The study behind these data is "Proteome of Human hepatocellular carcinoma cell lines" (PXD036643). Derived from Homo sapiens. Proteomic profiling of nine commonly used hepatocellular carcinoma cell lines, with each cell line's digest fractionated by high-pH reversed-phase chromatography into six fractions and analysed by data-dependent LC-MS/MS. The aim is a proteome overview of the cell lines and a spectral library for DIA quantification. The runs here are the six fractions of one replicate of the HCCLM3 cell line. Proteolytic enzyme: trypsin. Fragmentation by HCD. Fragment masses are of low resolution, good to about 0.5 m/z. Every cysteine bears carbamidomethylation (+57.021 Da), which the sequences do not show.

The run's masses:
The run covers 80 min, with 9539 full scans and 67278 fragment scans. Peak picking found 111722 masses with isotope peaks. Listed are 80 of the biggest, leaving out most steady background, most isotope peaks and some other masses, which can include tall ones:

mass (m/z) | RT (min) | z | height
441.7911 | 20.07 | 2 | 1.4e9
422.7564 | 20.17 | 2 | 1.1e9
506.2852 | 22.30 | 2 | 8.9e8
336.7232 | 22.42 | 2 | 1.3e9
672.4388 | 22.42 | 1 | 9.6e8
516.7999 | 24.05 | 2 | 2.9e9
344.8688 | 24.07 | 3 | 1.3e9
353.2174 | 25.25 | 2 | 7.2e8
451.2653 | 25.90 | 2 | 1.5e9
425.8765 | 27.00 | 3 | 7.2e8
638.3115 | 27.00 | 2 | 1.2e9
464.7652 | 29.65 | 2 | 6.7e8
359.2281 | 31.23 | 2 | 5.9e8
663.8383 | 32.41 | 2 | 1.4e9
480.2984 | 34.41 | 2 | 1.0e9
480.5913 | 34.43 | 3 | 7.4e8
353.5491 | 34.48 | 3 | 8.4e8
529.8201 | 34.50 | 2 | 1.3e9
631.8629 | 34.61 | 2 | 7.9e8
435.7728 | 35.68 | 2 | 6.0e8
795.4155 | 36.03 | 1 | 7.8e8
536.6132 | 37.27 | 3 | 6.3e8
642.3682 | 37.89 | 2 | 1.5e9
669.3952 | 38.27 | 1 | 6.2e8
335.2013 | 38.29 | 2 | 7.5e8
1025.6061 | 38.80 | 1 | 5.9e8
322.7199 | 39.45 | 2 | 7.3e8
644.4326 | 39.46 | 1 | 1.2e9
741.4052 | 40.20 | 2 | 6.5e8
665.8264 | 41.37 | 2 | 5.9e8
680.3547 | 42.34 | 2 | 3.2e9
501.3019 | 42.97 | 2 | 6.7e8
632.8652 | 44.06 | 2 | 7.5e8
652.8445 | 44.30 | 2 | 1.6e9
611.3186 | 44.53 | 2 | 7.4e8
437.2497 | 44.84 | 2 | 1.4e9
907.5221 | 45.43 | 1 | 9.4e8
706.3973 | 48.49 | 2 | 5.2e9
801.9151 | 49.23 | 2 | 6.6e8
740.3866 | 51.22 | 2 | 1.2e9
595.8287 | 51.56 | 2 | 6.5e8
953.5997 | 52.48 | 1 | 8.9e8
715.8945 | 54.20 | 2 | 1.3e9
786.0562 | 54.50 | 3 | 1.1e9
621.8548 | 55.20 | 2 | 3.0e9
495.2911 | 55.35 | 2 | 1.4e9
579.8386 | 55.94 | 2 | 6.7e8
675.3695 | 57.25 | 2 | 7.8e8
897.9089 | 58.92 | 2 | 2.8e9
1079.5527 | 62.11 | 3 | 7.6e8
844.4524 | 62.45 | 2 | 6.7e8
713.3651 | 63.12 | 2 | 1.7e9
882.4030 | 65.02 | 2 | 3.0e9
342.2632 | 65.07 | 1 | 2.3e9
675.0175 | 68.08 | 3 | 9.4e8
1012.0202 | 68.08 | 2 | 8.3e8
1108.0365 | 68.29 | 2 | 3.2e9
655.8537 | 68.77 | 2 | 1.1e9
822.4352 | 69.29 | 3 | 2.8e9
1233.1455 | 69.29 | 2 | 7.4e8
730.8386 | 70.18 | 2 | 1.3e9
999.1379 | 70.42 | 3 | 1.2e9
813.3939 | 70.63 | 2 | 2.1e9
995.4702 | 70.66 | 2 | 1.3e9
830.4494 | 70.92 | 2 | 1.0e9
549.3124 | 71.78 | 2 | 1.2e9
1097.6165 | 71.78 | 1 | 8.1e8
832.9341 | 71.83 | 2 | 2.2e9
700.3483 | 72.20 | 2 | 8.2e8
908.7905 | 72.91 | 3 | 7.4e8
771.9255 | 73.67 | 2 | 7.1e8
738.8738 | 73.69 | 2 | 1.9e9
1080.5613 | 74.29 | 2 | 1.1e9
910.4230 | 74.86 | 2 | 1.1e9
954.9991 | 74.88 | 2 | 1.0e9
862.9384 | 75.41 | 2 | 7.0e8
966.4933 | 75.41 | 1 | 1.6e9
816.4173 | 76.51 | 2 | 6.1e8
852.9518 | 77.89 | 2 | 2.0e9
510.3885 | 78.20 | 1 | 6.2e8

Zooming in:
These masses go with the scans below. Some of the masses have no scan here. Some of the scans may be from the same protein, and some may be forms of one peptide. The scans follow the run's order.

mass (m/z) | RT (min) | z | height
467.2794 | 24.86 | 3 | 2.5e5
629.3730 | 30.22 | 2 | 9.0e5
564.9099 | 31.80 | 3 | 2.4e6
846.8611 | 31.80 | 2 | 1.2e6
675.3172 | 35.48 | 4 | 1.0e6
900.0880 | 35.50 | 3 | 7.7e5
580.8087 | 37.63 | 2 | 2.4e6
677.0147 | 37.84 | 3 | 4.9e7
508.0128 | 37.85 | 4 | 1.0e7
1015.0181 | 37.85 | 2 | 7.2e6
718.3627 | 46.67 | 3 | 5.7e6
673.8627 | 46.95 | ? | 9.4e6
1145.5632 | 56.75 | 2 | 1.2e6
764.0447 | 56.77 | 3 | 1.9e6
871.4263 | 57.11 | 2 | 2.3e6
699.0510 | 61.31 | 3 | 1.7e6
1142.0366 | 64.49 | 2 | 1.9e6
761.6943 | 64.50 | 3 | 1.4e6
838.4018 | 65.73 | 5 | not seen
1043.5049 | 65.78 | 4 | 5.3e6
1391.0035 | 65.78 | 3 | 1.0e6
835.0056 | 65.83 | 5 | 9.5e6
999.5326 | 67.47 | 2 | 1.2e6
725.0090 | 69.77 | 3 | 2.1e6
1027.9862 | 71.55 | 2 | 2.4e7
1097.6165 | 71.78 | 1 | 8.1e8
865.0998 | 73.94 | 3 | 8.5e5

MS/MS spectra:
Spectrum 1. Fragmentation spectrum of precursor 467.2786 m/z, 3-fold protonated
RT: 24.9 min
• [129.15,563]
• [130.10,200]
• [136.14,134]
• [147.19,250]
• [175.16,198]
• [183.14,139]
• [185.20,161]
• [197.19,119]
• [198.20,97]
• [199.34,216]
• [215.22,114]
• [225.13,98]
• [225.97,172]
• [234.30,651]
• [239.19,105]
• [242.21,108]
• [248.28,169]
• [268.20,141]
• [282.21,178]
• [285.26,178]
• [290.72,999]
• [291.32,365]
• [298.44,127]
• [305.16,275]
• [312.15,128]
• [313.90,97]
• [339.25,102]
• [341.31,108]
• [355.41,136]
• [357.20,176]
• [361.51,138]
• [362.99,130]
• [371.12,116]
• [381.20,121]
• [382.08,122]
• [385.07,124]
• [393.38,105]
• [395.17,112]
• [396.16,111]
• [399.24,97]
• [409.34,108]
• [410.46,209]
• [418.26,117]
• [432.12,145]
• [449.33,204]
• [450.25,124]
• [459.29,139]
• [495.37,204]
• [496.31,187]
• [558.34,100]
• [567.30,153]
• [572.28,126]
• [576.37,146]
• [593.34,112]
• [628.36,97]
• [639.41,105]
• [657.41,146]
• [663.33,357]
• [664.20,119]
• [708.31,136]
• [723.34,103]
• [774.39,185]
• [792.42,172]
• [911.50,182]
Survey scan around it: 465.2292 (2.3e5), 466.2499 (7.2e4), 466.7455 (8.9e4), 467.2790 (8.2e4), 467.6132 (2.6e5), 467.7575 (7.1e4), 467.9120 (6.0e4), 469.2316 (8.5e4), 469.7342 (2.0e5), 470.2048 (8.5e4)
Peptide matches:
1. RKPLLESGTLGTK (99%)
From: Ubiquitin-like modifier-activating enzyme 1 (UBA1, P22314)
Assignments: 129.15 a1 or y1-18; 663.33 y7; 305.16 y3; 147.19 y1; 495.37 b4; 285.26 b2; 792.42 y8; 248.28 y2 or b4^2+; 576.37 y6; 268.20 b2-17; 664.20 y7 isotope; 418.26 y4; 558.34 y11^2+ or y6-18

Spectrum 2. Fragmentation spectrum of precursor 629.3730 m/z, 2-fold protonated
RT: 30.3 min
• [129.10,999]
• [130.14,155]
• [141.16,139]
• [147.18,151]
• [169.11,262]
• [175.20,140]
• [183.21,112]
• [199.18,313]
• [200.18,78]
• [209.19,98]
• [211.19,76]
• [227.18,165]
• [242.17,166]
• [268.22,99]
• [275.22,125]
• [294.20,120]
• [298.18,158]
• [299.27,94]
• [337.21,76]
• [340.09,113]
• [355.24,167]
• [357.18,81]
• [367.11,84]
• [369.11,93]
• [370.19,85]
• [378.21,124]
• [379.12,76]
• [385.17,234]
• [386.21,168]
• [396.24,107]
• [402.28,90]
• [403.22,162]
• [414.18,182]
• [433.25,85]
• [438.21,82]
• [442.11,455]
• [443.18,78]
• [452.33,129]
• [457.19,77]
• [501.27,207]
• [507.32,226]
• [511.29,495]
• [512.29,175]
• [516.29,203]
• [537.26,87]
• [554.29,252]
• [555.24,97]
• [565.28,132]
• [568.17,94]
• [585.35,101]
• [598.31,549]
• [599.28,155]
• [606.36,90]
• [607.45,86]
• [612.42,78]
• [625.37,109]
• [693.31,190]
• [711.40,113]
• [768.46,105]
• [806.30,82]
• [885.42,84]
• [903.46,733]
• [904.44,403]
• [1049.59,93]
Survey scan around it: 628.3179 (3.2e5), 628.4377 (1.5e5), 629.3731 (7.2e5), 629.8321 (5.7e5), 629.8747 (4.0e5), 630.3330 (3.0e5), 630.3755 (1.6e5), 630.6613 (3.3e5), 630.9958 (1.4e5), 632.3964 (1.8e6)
Peptide matches:
1. LLKPISVEGSSK (99%)
From: Calcyclin-binding protein (CACYBP, Q9HB71)
Assignments: 129.10 y1-18; 903.46 y9; 904.44 y9 isotope; 199.18 a2; 507.32 y5; 516.29 y10^2+; 693.31 y7; 355.24 b3; 227.18 b2; 147.18 y1; 565.28 b5; 452.33 b4; 378.21 y4; 209.19 b2-18; 606.36 y6; 885.42 y9-18; 806.30 y8; 337.21 b3-18

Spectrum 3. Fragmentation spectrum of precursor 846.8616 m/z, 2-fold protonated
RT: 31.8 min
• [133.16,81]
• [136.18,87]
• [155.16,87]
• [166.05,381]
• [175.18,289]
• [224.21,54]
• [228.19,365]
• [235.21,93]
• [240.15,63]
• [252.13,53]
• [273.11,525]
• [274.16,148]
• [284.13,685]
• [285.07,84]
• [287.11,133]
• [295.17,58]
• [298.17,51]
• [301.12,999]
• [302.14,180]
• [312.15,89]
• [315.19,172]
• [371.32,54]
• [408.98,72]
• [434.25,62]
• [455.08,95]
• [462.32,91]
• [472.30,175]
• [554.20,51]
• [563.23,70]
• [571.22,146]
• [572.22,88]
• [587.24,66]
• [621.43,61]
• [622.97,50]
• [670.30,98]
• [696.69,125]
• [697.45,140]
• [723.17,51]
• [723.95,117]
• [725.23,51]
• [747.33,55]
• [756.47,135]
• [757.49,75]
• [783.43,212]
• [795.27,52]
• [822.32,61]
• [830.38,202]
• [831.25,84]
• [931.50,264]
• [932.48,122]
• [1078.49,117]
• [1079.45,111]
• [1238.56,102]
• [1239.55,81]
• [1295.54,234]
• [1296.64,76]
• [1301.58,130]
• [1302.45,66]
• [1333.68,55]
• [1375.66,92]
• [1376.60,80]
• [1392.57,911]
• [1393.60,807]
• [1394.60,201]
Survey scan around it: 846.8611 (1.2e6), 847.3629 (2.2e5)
Peptide matches:
1. YHPGCFTCVVCHR (99%)
From: Thyroid receptor-interacting protein 6 (TRIP6, Q15654)
Assignments: 301.12 b2; 1392.57 y11; 1393.60 y11 isotope; 273.11 a2; 175.18 y1; 931.50 y7; 1295.54 y10; 830.38 y6; 472.30 y3; 571.22 y4; 756.47 y12-18^2+; 932.48 y7 isotope; 1078.49 y8; 1238.56 y9; 670.30 y5; 455.08 b4; 1375.66 y11-17; 312.15 y2; 831.25 y6 isotope; 1239.55 y9 isotope; 1376.60 y11-17 isotope; 1296.64 y10 isotope; 587.24 a5; 295.17 y2-17; 554.20 y4-17

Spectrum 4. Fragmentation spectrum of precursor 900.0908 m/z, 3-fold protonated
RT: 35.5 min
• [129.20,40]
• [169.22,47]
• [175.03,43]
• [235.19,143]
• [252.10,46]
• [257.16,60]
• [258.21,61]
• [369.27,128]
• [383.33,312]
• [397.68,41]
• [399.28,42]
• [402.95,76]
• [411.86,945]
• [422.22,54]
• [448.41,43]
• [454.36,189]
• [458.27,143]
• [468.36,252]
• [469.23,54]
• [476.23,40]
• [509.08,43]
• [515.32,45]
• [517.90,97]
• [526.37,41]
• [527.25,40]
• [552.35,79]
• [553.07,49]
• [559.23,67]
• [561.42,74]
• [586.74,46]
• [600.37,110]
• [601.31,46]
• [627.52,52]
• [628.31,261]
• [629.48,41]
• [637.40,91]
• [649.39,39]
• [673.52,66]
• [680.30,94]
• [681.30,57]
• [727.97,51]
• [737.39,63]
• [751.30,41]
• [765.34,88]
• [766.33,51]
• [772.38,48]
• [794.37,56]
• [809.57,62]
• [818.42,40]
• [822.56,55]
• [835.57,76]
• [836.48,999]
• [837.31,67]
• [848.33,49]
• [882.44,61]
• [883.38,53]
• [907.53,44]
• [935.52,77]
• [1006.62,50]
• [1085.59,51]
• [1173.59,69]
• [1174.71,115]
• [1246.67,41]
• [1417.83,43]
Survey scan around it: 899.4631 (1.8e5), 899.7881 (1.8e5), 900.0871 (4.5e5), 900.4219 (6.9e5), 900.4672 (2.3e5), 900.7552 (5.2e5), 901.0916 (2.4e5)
Peptide matches:
1. RGEDGLHGIVSCTACGQQVNHFQK (99%)
From: Transcriptional regulator ATRX (ATRX, P46100)
Assignments: 411.86 b8^2+; 383.33 b7^2+; 628.31 b6; 468.36 b9^2+; 458.27 b4; 600.37 a6 or b17^3+; 517.90 b10^2+; 765.34 b7; 935.52 b9; 561.42 b11^2+; 559.23 y4; 737.39 a7; 257.16 y2-18; 794.37 a8; 422.22 y3; 766.33 b7 isotope; 1085.59 y9; 772.38 y6; 515.32 b5; 907.53 a9; 1417.83 y12; 629.48 b6 isotope

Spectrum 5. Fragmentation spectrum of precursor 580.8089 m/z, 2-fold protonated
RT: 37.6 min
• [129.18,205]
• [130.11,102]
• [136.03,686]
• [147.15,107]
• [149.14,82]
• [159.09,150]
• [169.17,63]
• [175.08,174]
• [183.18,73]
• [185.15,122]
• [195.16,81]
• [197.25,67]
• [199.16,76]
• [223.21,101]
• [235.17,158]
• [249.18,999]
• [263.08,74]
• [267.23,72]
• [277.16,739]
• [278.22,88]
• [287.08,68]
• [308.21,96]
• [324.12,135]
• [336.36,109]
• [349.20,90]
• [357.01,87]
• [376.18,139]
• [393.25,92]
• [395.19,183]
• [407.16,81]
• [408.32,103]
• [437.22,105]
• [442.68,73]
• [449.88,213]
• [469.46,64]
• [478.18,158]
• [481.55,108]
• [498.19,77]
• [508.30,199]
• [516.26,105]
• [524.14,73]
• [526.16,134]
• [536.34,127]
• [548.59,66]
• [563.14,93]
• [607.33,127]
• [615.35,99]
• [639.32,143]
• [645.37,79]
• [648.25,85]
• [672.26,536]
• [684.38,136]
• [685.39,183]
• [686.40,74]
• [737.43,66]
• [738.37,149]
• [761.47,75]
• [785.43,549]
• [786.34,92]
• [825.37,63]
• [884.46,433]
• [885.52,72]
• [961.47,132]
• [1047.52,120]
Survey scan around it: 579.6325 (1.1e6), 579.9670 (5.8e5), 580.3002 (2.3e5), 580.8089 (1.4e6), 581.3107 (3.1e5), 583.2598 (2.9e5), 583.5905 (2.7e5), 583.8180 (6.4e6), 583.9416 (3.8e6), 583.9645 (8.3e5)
Peptide matches:
1. LYVLGHEAMK (99%)
From: Ubiquitin-like modifier-activating enzyme 1 (UBA1, P22314)
Assignments: 249.18 a2; 277.16 b2; 136.03 imm(Y); 785.43 y7; 672.26 y6; 884.46 y8; 129.18 y1-18; 478.18 y4; 376.18 b3; 1047.52 y9; 147.15 y1; 615.35 y5; 308.21 y5^2+; 393.25 y7^2+; 786.34 y7 isotope; 349.20 y3; 885.52 y8 isotope

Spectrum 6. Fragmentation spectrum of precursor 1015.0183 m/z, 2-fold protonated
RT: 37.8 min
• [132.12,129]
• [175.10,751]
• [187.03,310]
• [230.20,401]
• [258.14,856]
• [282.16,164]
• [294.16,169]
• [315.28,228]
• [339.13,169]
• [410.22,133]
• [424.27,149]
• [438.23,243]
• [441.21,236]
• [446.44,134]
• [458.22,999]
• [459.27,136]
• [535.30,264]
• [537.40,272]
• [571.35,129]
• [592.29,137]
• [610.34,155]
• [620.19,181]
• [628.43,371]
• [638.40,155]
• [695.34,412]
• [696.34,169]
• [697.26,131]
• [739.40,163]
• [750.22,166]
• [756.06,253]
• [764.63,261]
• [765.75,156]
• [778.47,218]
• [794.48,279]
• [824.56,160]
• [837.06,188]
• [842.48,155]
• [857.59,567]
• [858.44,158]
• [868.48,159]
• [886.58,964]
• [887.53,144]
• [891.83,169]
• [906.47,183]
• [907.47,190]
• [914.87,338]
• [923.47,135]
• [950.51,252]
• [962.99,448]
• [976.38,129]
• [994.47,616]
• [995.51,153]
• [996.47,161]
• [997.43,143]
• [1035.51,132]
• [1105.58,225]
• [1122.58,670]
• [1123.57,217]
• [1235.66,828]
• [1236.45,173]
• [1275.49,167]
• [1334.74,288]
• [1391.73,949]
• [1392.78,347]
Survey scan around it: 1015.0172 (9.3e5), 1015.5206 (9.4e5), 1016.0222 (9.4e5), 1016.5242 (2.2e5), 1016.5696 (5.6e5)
Peptide matches:
1. AWVGSHGVLQHTQGLPADR (99%)
From: Thyroid receptor-interacting protein 6 (TRIP6, Q15654)
Assignments: 458.22 y4; 886.58 y17^2+; 1391.73 y13; 258.14 b2; 1235.66 y11; 175.10 y1; 1122.58 y10; 994.47 y9; 857.59 y8; 695.34 b7; 230.20 a2; 628.43 y6; 1392.78 y13 isotope; 1334.74 y12; 794.48 b8; 756.06 y14-18^2+; 441.21 y4-17; 1105.58 y10-17; 1123.57 y10 isotope; 907.47 b9; 837.06 y16^2+; 339.13 b3-18; 696.34 b7 isotope; 739.40 y7-17; 858.44 y8 isotope; 610.34 a6 or y6-18; 638.40 b6; 995.51 y9 isotope; 459.27 y4 isotope; 1035.51 b10; 571.35 y5

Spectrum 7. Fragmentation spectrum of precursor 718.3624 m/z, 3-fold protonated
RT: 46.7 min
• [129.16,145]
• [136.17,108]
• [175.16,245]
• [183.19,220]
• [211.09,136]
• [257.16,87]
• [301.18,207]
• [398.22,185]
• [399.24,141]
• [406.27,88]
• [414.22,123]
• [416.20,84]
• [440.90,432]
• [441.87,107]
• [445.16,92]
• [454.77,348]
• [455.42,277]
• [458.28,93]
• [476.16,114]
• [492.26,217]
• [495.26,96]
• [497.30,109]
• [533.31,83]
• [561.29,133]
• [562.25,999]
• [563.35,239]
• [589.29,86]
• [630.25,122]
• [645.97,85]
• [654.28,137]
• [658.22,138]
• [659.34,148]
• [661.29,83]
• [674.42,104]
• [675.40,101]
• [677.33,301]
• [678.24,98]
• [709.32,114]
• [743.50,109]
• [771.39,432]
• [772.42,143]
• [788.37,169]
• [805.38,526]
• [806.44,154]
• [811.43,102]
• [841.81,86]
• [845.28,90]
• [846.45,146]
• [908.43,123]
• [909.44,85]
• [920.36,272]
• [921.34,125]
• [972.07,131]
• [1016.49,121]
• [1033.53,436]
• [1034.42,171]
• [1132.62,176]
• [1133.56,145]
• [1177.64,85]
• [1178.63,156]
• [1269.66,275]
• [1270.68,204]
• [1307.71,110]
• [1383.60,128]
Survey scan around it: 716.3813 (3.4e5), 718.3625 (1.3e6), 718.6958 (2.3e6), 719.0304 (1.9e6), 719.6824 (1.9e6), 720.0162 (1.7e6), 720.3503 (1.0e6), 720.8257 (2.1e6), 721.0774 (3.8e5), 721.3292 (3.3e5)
Peptide matches:
1. IPPYHYIHVLDQN[Deamidated]SNVSR (55%)
2. IPPYHYIHVLDQNSN[Deamidated]VSR (40%)
Localization is not certain.
From: Major vault protein (MVP, Q14764)
Assignments for the first candidate: 562.25 y5; 805.38 y7; 1033.53 y9; 771.39 b6; 677.33 y6; 1269.66 y11; 920.36 y8; 175.16 y1; 563.35 y5 isotope; 183.19 a2; 1270.68 y11 isotope; 1132.62 y10; 1034.42 y9 isotope; 788.37 y7-17; 806.44 y7 isotope; 659.34 y6-18; 1133.56 y10 isotope; 772.42 b6 isotope; 211.09 b2; 561.29 b9^2+; 972.07 y16^2+; 921.34 y8 isotope; 1016.49 y9-17; 136.17 imm(Y); 678.24 y6 isotope; 458.28 y4-17; 841.81 y14^2+

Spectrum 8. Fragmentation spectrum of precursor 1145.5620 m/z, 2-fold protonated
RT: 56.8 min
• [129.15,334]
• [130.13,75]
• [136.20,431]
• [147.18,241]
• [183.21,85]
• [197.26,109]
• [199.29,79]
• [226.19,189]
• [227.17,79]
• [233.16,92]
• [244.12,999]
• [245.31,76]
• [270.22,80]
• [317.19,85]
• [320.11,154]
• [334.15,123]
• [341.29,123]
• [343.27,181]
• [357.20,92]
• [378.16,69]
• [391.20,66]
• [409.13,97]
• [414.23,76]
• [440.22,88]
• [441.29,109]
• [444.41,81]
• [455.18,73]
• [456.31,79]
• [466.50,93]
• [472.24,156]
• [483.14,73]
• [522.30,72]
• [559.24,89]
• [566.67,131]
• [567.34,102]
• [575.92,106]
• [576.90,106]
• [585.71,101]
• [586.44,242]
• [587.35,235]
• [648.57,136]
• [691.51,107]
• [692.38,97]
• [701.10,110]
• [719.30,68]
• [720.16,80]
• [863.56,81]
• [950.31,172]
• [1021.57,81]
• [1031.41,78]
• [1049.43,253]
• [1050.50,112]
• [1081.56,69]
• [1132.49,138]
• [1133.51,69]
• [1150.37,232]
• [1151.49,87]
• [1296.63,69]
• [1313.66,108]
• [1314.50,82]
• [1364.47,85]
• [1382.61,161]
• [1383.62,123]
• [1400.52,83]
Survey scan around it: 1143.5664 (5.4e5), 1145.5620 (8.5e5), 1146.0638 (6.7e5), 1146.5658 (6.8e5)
Peptide matches:
1. KLDDSCSGSVTYSYSALIVPK (99%)
From: Transcriptional regulator ATRX (ATRX, P46100)
Assignments: 244.12 y2; 136.20 imm(Y); 129.15 y1-18; 1049.43 b10; 147.18 y1; 1150.37 b11; 226.19 y2-18; 343.27 y3; 950.31 b9; 1382.61 b13-18; 472.24 b4; 1132.49 b11-18; 1383.62 b13-18 isotope; 1050.50 b10 isotope; 701.10 b6-18 or b13^2+; 1313.66 b12; 575.92 b11^2+; 357.20 b3; 559.24 b5; 1151.49 b11 isotope; 1400.52 b13; 1314.50 b12 isotope; 863.56 b8; 456.31 y4; 1031.41 b10-18; 455.18 b4-17; 1081.56 y20^2+; 1296.63 b12-17; 719.30 b6

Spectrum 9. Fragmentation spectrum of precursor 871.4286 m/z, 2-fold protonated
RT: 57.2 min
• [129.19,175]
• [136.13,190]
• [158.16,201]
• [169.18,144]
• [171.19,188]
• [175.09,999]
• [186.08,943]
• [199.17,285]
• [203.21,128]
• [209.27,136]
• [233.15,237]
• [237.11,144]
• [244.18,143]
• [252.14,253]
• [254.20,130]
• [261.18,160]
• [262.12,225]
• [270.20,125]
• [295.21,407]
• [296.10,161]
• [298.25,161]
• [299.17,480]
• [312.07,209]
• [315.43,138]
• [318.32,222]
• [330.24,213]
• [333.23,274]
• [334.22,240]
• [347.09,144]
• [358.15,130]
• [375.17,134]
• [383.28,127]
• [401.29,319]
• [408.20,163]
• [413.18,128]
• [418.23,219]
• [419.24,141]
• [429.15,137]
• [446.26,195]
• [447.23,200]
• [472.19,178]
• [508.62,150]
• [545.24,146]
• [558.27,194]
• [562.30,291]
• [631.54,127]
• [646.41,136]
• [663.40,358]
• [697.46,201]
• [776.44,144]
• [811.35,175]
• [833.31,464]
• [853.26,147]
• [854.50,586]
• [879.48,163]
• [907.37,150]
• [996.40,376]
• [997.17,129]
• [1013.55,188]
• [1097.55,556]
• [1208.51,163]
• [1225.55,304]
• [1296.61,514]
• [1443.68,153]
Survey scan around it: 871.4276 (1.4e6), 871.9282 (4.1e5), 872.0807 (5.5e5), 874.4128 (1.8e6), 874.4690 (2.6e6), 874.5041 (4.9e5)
Peptide matches:
1. ANLFAQTYGLTGSQDR (99%)
From: Ubiquitin-like modifier-activating enzyme 1 (UBA1, P22314)
Assignments: 175.09 y1; 186.08 b2; 1097.55 y10; 1296.61 y12; 299.17 b3; 833.31 y8; 996.40 y9; 663.40 y6; 1225.55 y11; 562.30 y5; 418.23 y3; 158.16 a2 or y1-17; 446.26 b4; 136.13 imm(Y); 1208.51 y11-17; 1443.68 y13; 545.24 y5-17; 776.44 y7; 169.18 b2-17; 429.15 b4-17

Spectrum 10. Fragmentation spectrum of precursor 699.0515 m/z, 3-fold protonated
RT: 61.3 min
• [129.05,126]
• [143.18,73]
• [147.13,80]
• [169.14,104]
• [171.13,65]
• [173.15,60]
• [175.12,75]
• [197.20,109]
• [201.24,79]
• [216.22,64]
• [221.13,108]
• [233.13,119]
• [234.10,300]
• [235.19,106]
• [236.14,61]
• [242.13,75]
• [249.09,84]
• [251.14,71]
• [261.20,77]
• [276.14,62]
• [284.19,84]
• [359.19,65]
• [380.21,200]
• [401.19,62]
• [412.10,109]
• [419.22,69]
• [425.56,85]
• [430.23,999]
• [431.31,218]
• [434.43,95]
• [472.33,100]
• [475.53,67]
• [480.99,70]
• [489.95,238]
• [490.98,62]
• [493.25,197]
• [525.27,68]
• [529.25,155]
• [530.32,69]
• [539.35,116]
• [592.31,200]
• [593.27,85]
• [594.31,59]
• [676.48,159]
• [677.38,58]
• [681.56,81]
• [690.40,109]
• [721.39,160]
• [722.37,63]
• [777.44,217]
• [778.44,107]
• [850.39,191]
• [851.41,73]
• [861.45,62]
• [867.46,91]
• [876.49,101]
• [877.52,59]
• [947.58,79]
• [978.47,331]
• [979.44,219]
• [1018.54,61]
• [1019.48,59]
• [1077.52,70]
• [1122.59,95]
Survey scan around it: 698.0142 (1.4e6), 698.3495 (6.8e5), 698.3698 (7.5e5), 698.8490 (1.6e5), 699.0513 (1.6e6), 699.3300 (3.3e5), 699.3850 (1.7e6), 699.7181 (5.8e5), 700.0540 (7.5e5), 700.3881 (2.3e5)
Peptide matches:
1. LEHLVEEQVAAVTFVPVSK (99%)
From: Selenocysteine lyase (SCLY, Q96I15)
Assignments: 430.23 y4; 978.47 b8; 234.10 y2; 489.95 b8^2+; 979.44 b8 isotope; 431.31 y4 isotope; 777.44 y7; 380.21 b3; 592.31 b5; 493.25 b4; 850.39 b7; 721.39 b6; 676.48 y6; 529.25 y5; 129.05 y1-18; 539.35 b9^2+; 778.44 y7 isotope; 876.49 y8; 593.27 b5 isotope; 147.13 y1; 947.58 y9; 851.41 b7 isotope; 1077.52 b9; 722.37 b6 isotope; 1018.54 y10; 877.52 y8 isotope; 677.38 y6 isotope

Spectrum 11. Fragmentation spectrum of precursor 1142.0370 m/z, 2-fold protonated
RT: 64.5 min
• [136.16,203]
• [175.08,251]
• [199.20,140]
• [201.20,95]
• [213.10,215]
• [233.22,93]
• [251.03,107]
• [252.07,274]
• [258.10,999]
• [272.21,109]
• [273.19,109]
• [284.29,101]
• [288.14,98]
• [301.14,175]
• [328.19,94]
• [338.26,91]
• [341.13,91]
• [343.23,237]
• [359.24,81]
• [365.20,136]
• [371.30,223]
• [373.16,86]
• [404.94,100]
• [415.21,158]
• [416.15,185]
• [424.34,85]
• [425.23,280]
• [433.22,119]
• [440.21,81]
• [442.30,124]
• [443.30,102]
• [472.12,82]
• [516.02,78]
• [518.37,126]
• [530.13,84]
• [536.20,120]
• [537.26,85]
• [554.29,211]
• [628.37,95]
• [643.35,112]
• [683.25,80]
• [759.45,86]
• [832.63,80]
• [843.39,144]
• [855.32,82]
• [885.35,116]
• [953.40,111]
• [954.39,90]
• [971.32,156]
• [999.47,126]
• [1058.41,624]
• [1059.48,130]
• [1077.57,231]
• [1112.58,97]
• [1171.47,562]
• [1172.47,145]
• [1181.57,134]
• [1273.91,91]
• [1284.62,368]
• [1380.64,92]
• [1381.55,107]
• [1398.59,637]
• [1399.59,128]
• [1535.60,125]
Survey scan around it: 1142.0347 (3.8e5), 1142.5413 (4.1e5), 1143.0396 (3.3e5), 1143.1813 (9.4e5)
Peptide matches:
1. SGLIVDYHNLLSQCEESYR (99%)
From: SHC SH2 domain-binding protein 1 (SHCBP1, Q8NEM2)
Assignments: 258.10 b3; 1398.59 y11; 1058.41 y8; 1171.47 y9; 1284.62 y10; 425.23 y3; 175.08 y1; 343.23 a4; 371.30 b4; 554.29 y4; 136.16 imm(Y); 971.32 y7; 1172.47 y9 isotope; 843.39 y6; 1059.48 y8 isotope; 1399.59 y11 isotope; 999.47 b9; 1535.60 y12; 442.30 a5; 536.20 y4-18; 885.35 b8; 953.40 y7-18; 1381.55 y11-17; 1112.58 b10; 1380.64 y11-18; 338.26 y2; 683.25 y5

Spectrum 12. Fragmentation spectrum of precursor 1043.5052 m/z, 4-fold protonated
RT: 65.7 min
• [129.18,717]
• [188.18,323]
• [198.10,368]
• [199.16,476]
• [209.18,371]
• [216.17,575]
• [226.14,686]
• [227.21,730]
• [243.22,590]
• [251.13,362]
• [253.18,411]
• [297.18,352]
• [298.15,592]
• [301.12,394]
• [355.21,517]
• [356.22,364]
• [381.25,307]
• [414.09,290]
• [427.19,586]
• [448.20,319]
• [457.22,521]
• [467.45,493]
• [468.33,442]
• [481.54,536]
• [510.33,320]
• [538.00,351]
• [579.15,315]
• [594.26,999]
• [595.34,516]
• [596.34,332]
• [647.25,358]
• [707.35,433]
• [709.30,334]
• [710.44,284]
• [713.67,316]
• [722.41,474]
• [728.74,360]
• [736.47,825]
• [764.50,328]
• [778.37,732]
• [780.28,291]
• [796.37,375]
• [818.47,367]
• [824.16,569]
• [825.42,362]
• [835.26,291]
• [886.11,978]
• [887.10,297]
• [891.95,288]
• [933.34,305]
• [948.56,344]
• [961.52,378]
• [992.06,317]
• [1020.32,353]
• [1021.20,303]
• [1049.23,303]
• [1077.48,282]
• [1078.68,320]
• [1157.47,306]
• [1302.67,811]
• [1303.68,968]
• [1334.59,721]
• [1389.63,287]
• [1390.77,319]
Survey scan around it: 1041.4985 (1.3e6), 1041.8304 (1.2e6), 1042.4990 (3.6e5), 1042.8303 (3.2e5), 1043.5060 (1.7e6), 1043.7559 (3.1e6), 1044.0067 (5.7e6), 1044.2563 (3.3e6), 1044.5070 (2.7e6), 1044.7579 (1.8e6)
Peptide matches:
1. NTVHDQEHIMEHLEGVINKPEAEMSPQELQLHYFK (99%)
From: Multiple coagulation factor deficiency protein 2 (MCFD2, Q8NI22)
Assignments: 594.26 y4; 886.11 b15^2+; 736.47 b12^2+; 1302.67 y10; 1334.59 b11; 216.17 b2; 457.22 y3; 595.34 y4 isotope; 707.35 y5; 961.52 b8; 198.10 b2-18; 538.00 b9^2+; 948.56 y7; 992.06 b17^2+; 1049.23 b18^2+; 835.26 y6; 1389.63 y11; 1077.48 y8

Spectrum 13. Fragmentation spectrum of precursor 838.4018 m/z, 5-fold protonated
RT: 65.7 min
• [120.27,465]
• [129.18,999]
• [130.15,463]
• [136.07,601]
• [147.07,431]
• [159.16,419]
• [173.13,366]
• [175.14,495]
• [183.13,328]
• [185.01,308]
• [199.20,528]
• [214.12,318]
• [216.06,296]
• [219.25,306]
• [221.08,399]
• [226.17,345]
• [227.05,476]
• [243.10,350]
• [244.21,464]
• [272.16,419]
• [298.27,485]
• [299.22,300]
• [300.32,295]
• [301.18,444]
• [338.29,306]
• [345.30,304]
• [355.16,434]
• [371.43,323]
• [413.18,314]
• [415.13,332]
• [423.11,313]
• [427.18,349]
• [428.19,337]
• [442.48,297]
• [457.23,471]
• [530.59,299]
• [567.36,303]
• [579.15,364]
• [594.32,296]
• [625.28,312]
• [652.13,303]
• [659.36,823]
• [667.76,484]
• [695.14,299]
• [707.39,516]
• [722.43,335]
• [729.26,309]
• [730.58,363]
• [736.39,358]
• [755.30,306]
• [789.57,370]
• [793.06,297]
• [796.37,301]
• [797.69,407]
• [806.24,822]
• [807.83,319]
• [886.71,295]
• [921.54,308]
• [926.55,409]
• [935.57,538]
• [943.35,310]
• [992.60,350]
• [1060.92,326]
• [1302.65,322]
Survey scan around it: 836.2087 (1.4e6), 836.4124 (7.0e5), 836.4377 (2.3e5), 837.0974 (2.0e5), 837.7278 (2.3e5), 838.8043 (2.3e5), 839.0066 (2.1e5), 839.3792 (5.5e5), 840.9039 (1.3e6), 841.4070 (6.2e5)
Peptide matches:
1. NTVHDQEHIMEHLEGVINKPEAEM[Oxidation]SPQELQLHYFK picked at isotope +1 (70%)
2. NTVHDQEHIMEHLEGVIN[Deamidated]KPEAEM[Oxidation]SPQELQLHYFK (15%)
3. none of these (15%)
From: Multiple coagulation factor deficiency protein 2 (MCFD2, Q8NI22), if the peptide is right
Assignments for the first candidate: 129.18 y1-18; 136.07 imm(Y); 935.57 b16^2+; 707.39 y5; 667.76 b11^2+; 457.23 y3; 120.27 imm(F); 147.07 y1; 1302.65 y10; 567.36 b5; 695.14 b6; 793.06 b13^2+; 594.32 y4; 216.06 b2

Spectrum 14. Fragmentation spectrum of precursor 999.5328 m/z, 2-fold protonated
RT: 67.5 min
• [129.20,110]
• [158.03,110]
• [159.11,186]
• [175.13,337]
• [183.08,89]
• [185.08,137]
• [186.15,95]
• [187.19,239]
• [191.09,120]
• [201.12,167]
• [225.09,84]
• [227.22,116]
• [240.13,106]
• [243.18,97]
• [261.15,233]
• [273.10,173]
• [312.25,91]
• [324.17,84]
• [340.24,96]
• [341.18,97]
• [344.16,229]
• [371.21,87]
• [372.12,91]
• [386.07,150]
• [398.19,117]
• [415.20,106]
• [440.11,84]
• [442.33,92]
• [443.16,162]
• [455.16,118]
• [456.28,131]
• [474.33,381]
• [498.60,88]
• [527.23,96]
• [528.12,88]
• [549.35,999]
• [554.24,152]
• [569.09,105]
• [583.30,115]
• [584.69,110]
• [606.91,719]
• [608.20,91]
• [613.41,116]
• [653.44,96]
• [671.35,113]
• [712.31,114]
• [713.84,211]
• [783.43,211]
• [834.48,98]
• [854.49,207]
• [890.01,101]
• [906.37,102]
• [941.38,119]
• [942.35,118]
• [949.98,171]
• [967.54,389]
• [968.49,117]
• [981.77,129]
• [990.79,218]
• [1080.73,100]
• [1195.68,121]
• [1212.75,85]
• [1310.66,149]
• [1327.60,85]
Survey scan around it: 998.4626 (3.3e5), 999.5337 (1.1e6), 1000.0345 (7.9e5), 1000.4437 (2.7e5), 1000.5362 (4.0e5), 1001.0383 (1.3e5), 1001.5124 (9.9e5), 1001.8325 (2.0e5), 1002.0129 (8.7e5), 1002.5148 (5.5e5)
Peptide matches:
1. VSGQAEVDDILAAVRPTTR (99%)
From: Selenocysteine lyase (SCLY, Q96I15)
Assignments: 549.35 y10^2+; 606.91 y11^2+; 967.54 y9-17; 474.33 y4; 175.13 y1; 187.19 b2; 344.16 a4; 990.79 precursor-18^2+; 783.43 y7-17; 854.49 y8-17; 159.11 a2; 949.98 y18^2+; 443.16 b5; 554.24 b6-18; 456.28 y4-18; 1195.68 y11-17; 968.49 y9-17 isotope; 613.41 y5-17; 671.35 b7; 158.03 y1-17; 415.20 a5; 1080.73 y10-17; 653.44 b7-18; 372.12 b4; 1212.75 y11; 1327.60 y12

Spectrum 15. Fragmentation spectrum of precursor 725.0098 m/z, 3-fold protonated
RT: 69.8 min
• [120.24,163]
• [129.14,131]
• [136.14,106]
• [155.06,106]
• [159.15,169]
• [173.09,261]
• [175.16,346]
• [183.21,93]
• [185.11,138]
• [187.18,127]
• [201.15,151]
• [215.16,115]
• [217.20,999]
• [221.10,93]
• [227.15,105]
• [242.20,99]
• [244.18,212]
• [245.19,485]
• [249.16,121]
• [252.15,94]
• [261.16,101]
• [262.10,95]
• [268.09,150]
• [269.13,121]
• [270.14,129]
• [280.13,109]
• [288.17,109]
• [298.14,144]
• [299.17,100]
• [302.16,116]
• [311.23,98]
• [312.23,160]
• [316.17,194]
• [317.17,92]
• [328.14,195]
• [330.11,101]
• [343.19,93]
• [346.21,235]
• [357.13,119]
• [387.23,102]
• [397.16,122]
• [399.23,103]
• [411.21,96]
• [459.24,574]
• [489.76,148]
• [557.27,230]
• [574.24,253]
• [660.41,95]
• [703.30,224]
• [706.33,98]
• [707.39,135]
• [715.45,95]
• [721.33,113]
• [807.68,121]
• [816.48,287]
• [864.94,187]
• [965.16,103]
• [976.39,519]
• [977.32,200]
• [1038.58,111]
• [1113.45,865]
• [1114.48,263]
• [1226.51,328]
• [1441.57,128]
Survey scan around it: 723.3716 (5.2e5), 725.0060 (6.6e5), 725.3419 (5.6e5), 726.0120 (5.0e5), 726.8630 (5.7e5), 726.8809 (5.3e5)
Peptide matches:
1. PFTVDATSQIHCIEDFHR (99%)
From: Thyroid receptor-interacting protein 6 (TRIP6, Q15654)
Assignments: 217.20 a2; 1113.45 y8; 459.24 y3; 976.39 y7; 245.19 b2; 175.16 y1; 1226.51 y9; 816.48 y6; 1114.48 y8 isotope; 574.24 y4; 346.21 b3; 557.27 y4-17 or y8^2+; 703.30 y5; 977.32 y7 isotope; 328.14 b3-18; 864.94 y14^2+; 312.23 y2; 1441.57 y11; 807.68 y13^2+; 721.33 y11^2+; 1038.58 y17^2+; 227.15 b2-18; 965.16 y16^2+

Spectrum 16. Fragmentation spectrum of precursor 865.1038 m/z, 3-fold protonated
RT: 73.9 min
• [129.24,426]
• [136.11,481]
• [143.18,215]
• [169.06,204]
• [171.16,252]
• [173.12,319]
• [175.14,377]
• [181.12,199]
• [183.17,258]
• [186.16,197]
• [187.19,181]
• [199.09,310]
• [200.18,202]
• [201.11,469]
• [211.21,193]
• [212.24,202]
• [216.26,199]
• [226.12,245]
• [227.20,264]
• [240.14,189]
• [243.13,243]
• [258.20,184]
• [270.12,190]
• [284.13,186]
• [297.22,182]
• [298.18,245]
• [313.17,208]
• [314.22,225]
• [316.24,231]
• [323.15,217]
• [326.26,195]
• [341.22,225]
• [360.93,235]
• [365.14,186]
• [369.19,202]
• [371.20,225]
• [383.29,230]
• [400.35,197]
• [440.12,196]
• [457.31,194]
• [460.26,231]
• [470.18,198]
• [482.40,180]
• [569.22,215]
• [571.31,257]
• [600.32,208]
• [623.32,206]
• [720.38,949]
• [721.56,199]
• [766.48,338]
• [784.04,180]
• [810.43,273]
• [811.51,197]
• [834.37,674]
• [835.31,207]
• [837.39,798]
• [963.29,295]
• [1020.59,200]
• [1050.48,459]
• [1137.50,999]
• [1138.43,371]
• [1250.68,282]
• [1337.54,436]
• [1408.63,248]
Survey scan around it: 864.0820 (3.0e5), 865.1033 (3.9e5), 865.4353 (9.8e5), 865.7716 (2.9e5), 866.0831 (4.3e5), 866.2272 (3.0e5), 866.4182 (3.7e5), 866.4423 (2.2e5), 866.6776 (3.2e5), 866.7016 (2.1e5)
Peptide matches:
1. GLISEEELGASVASLSSENPYATIR (99%)
From: Platelet endothelial aggregation receptor 1 (PEAR1, Q5VY43)
Assignments: 1137.50 y10; 720.38 y6; 834.37 y7; 136.11 imm(Y); 1050.48 y9; 1337.54 y12; 175.14 y1; 1138.43 y10 isotope; 1250.68 y11; 171.16 b2; 1408.63 y13; 360.93 y6^2+; 460.26 y4; 371.20 b4; 569.22 y10^2+; 835.31 y7 isotope; 623.32 y5; 721.56 y6 isotope; 270.12 y2-18; 284.13 b3; 482.40 y8^2+

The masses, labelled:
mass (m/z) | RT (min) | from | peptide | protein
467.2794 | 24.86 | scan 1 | RKPLLESGTLGTK | UBA1
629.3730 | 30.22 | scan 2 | LLKPISVEGSSK | CACYBP
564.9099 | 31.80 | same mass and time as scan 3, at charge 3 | YHPGCFTCVVCHR | TRIP6
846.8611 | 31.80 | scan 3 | YHPGCFTCVVCHR | TRIP6
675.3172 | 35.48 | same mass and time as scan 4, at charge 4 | RGEDGLHGIVSCTACGQQVNHFQK | ATRX
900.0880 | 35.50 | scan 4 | RGEDGLHGIVSCTACGQQVNHFQK | ATRX
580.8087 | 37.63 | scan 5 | LYVLGHEAMK | UBA1
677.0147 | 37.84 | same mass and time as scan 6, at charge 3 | AWVGSHGVLQHTQGLPADR | TRIP6
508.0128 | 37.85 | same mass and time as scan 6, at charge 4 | AWVGSHGVLQHTQGLPADR | TRIP6
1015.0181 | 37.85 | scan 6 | AWVGSHGVLQHTQGLPADR | TRIP6
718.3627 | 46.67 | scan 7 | IPPYHYIHVLDQN[Deamidated]SNVSR (site uncertain) | MVP
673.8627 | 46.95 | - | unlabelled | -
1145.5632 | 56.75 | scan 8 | KLDDSCSGSVTYSYSALIVPK | ATRX
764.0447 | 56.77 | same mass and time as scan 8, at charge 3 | KLDDSCSGSVTYSYSALIVPK | ATRX
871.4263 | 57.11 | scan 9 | ANLFAQTYGLTGSQDR | UBA1
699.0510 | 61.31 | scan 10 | LEHLVEEQVAAVTFVPVSK | SCLY
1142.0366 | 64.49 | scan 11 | SGLIVDYHNLLSQCEESYR | SHCBP1
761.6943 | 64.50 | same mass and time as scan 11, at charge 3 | SGLIVDYHNLLSQCEESYR | SHCBP1
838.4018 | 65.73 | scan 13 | NTVHDQEHIMEHLEGVINKPEAEM[Oxidation]SPQELQLHYFK picked at isotope +1 (uncertain) | MCFD2, if the peptide is right
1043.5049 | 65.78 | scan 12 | NTVHDQEHIMEHLEGVINKPEAEMSPQELQLHYFK | MCFD2
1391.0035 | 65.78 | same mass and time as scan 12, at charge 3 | NTVHDQEHIMEHLEGVINKPEAEMSPQELQLHYFK | MCFD2
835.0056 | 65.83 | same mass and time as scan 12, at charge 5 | NTVHDQEHIMEHLEGVINKPEAEMSPQELQLHYFK | MCFD2
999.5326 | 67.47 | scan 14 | VSGQAEVDDILAAVRPTTR | SCLY
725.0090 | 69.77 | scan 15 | PFTVDATSQIHCIEDFHR | TRIP6
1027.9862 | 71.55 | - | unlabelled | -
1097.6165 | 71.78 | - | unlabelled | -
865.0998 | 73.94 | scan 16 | GLISEEELGASVASLSSENPYATIR | PEAR1

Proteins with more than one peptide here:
- Scans 1, 5 and 9: 3 peptides of Ubiquitin-like modifier-activating enzyme 1 (UBA1, P22314). These scans cover residues 59-68, 592-604 and 769-784 of its 1058 residues.
- Scans 3, 6 and 15: 3 peptides of Thyroid receptor-interacting protein 6 (TRIP6, Q15654). These scans cover residues 67-85, 358-370 and 376-393 of its 476 residues.
- Scans 4 and 8: 2 peptides of Transcriptional regulator ATRX (ATRX, P46100). These scans cover residues 160-183 and 330-350 of its 2492 residues.
- Scans 10 and 14: 2 peptides of Selenocysteine lyase (SCLY, Q96I15). These scans cover residues 152-189 of its 445 residues.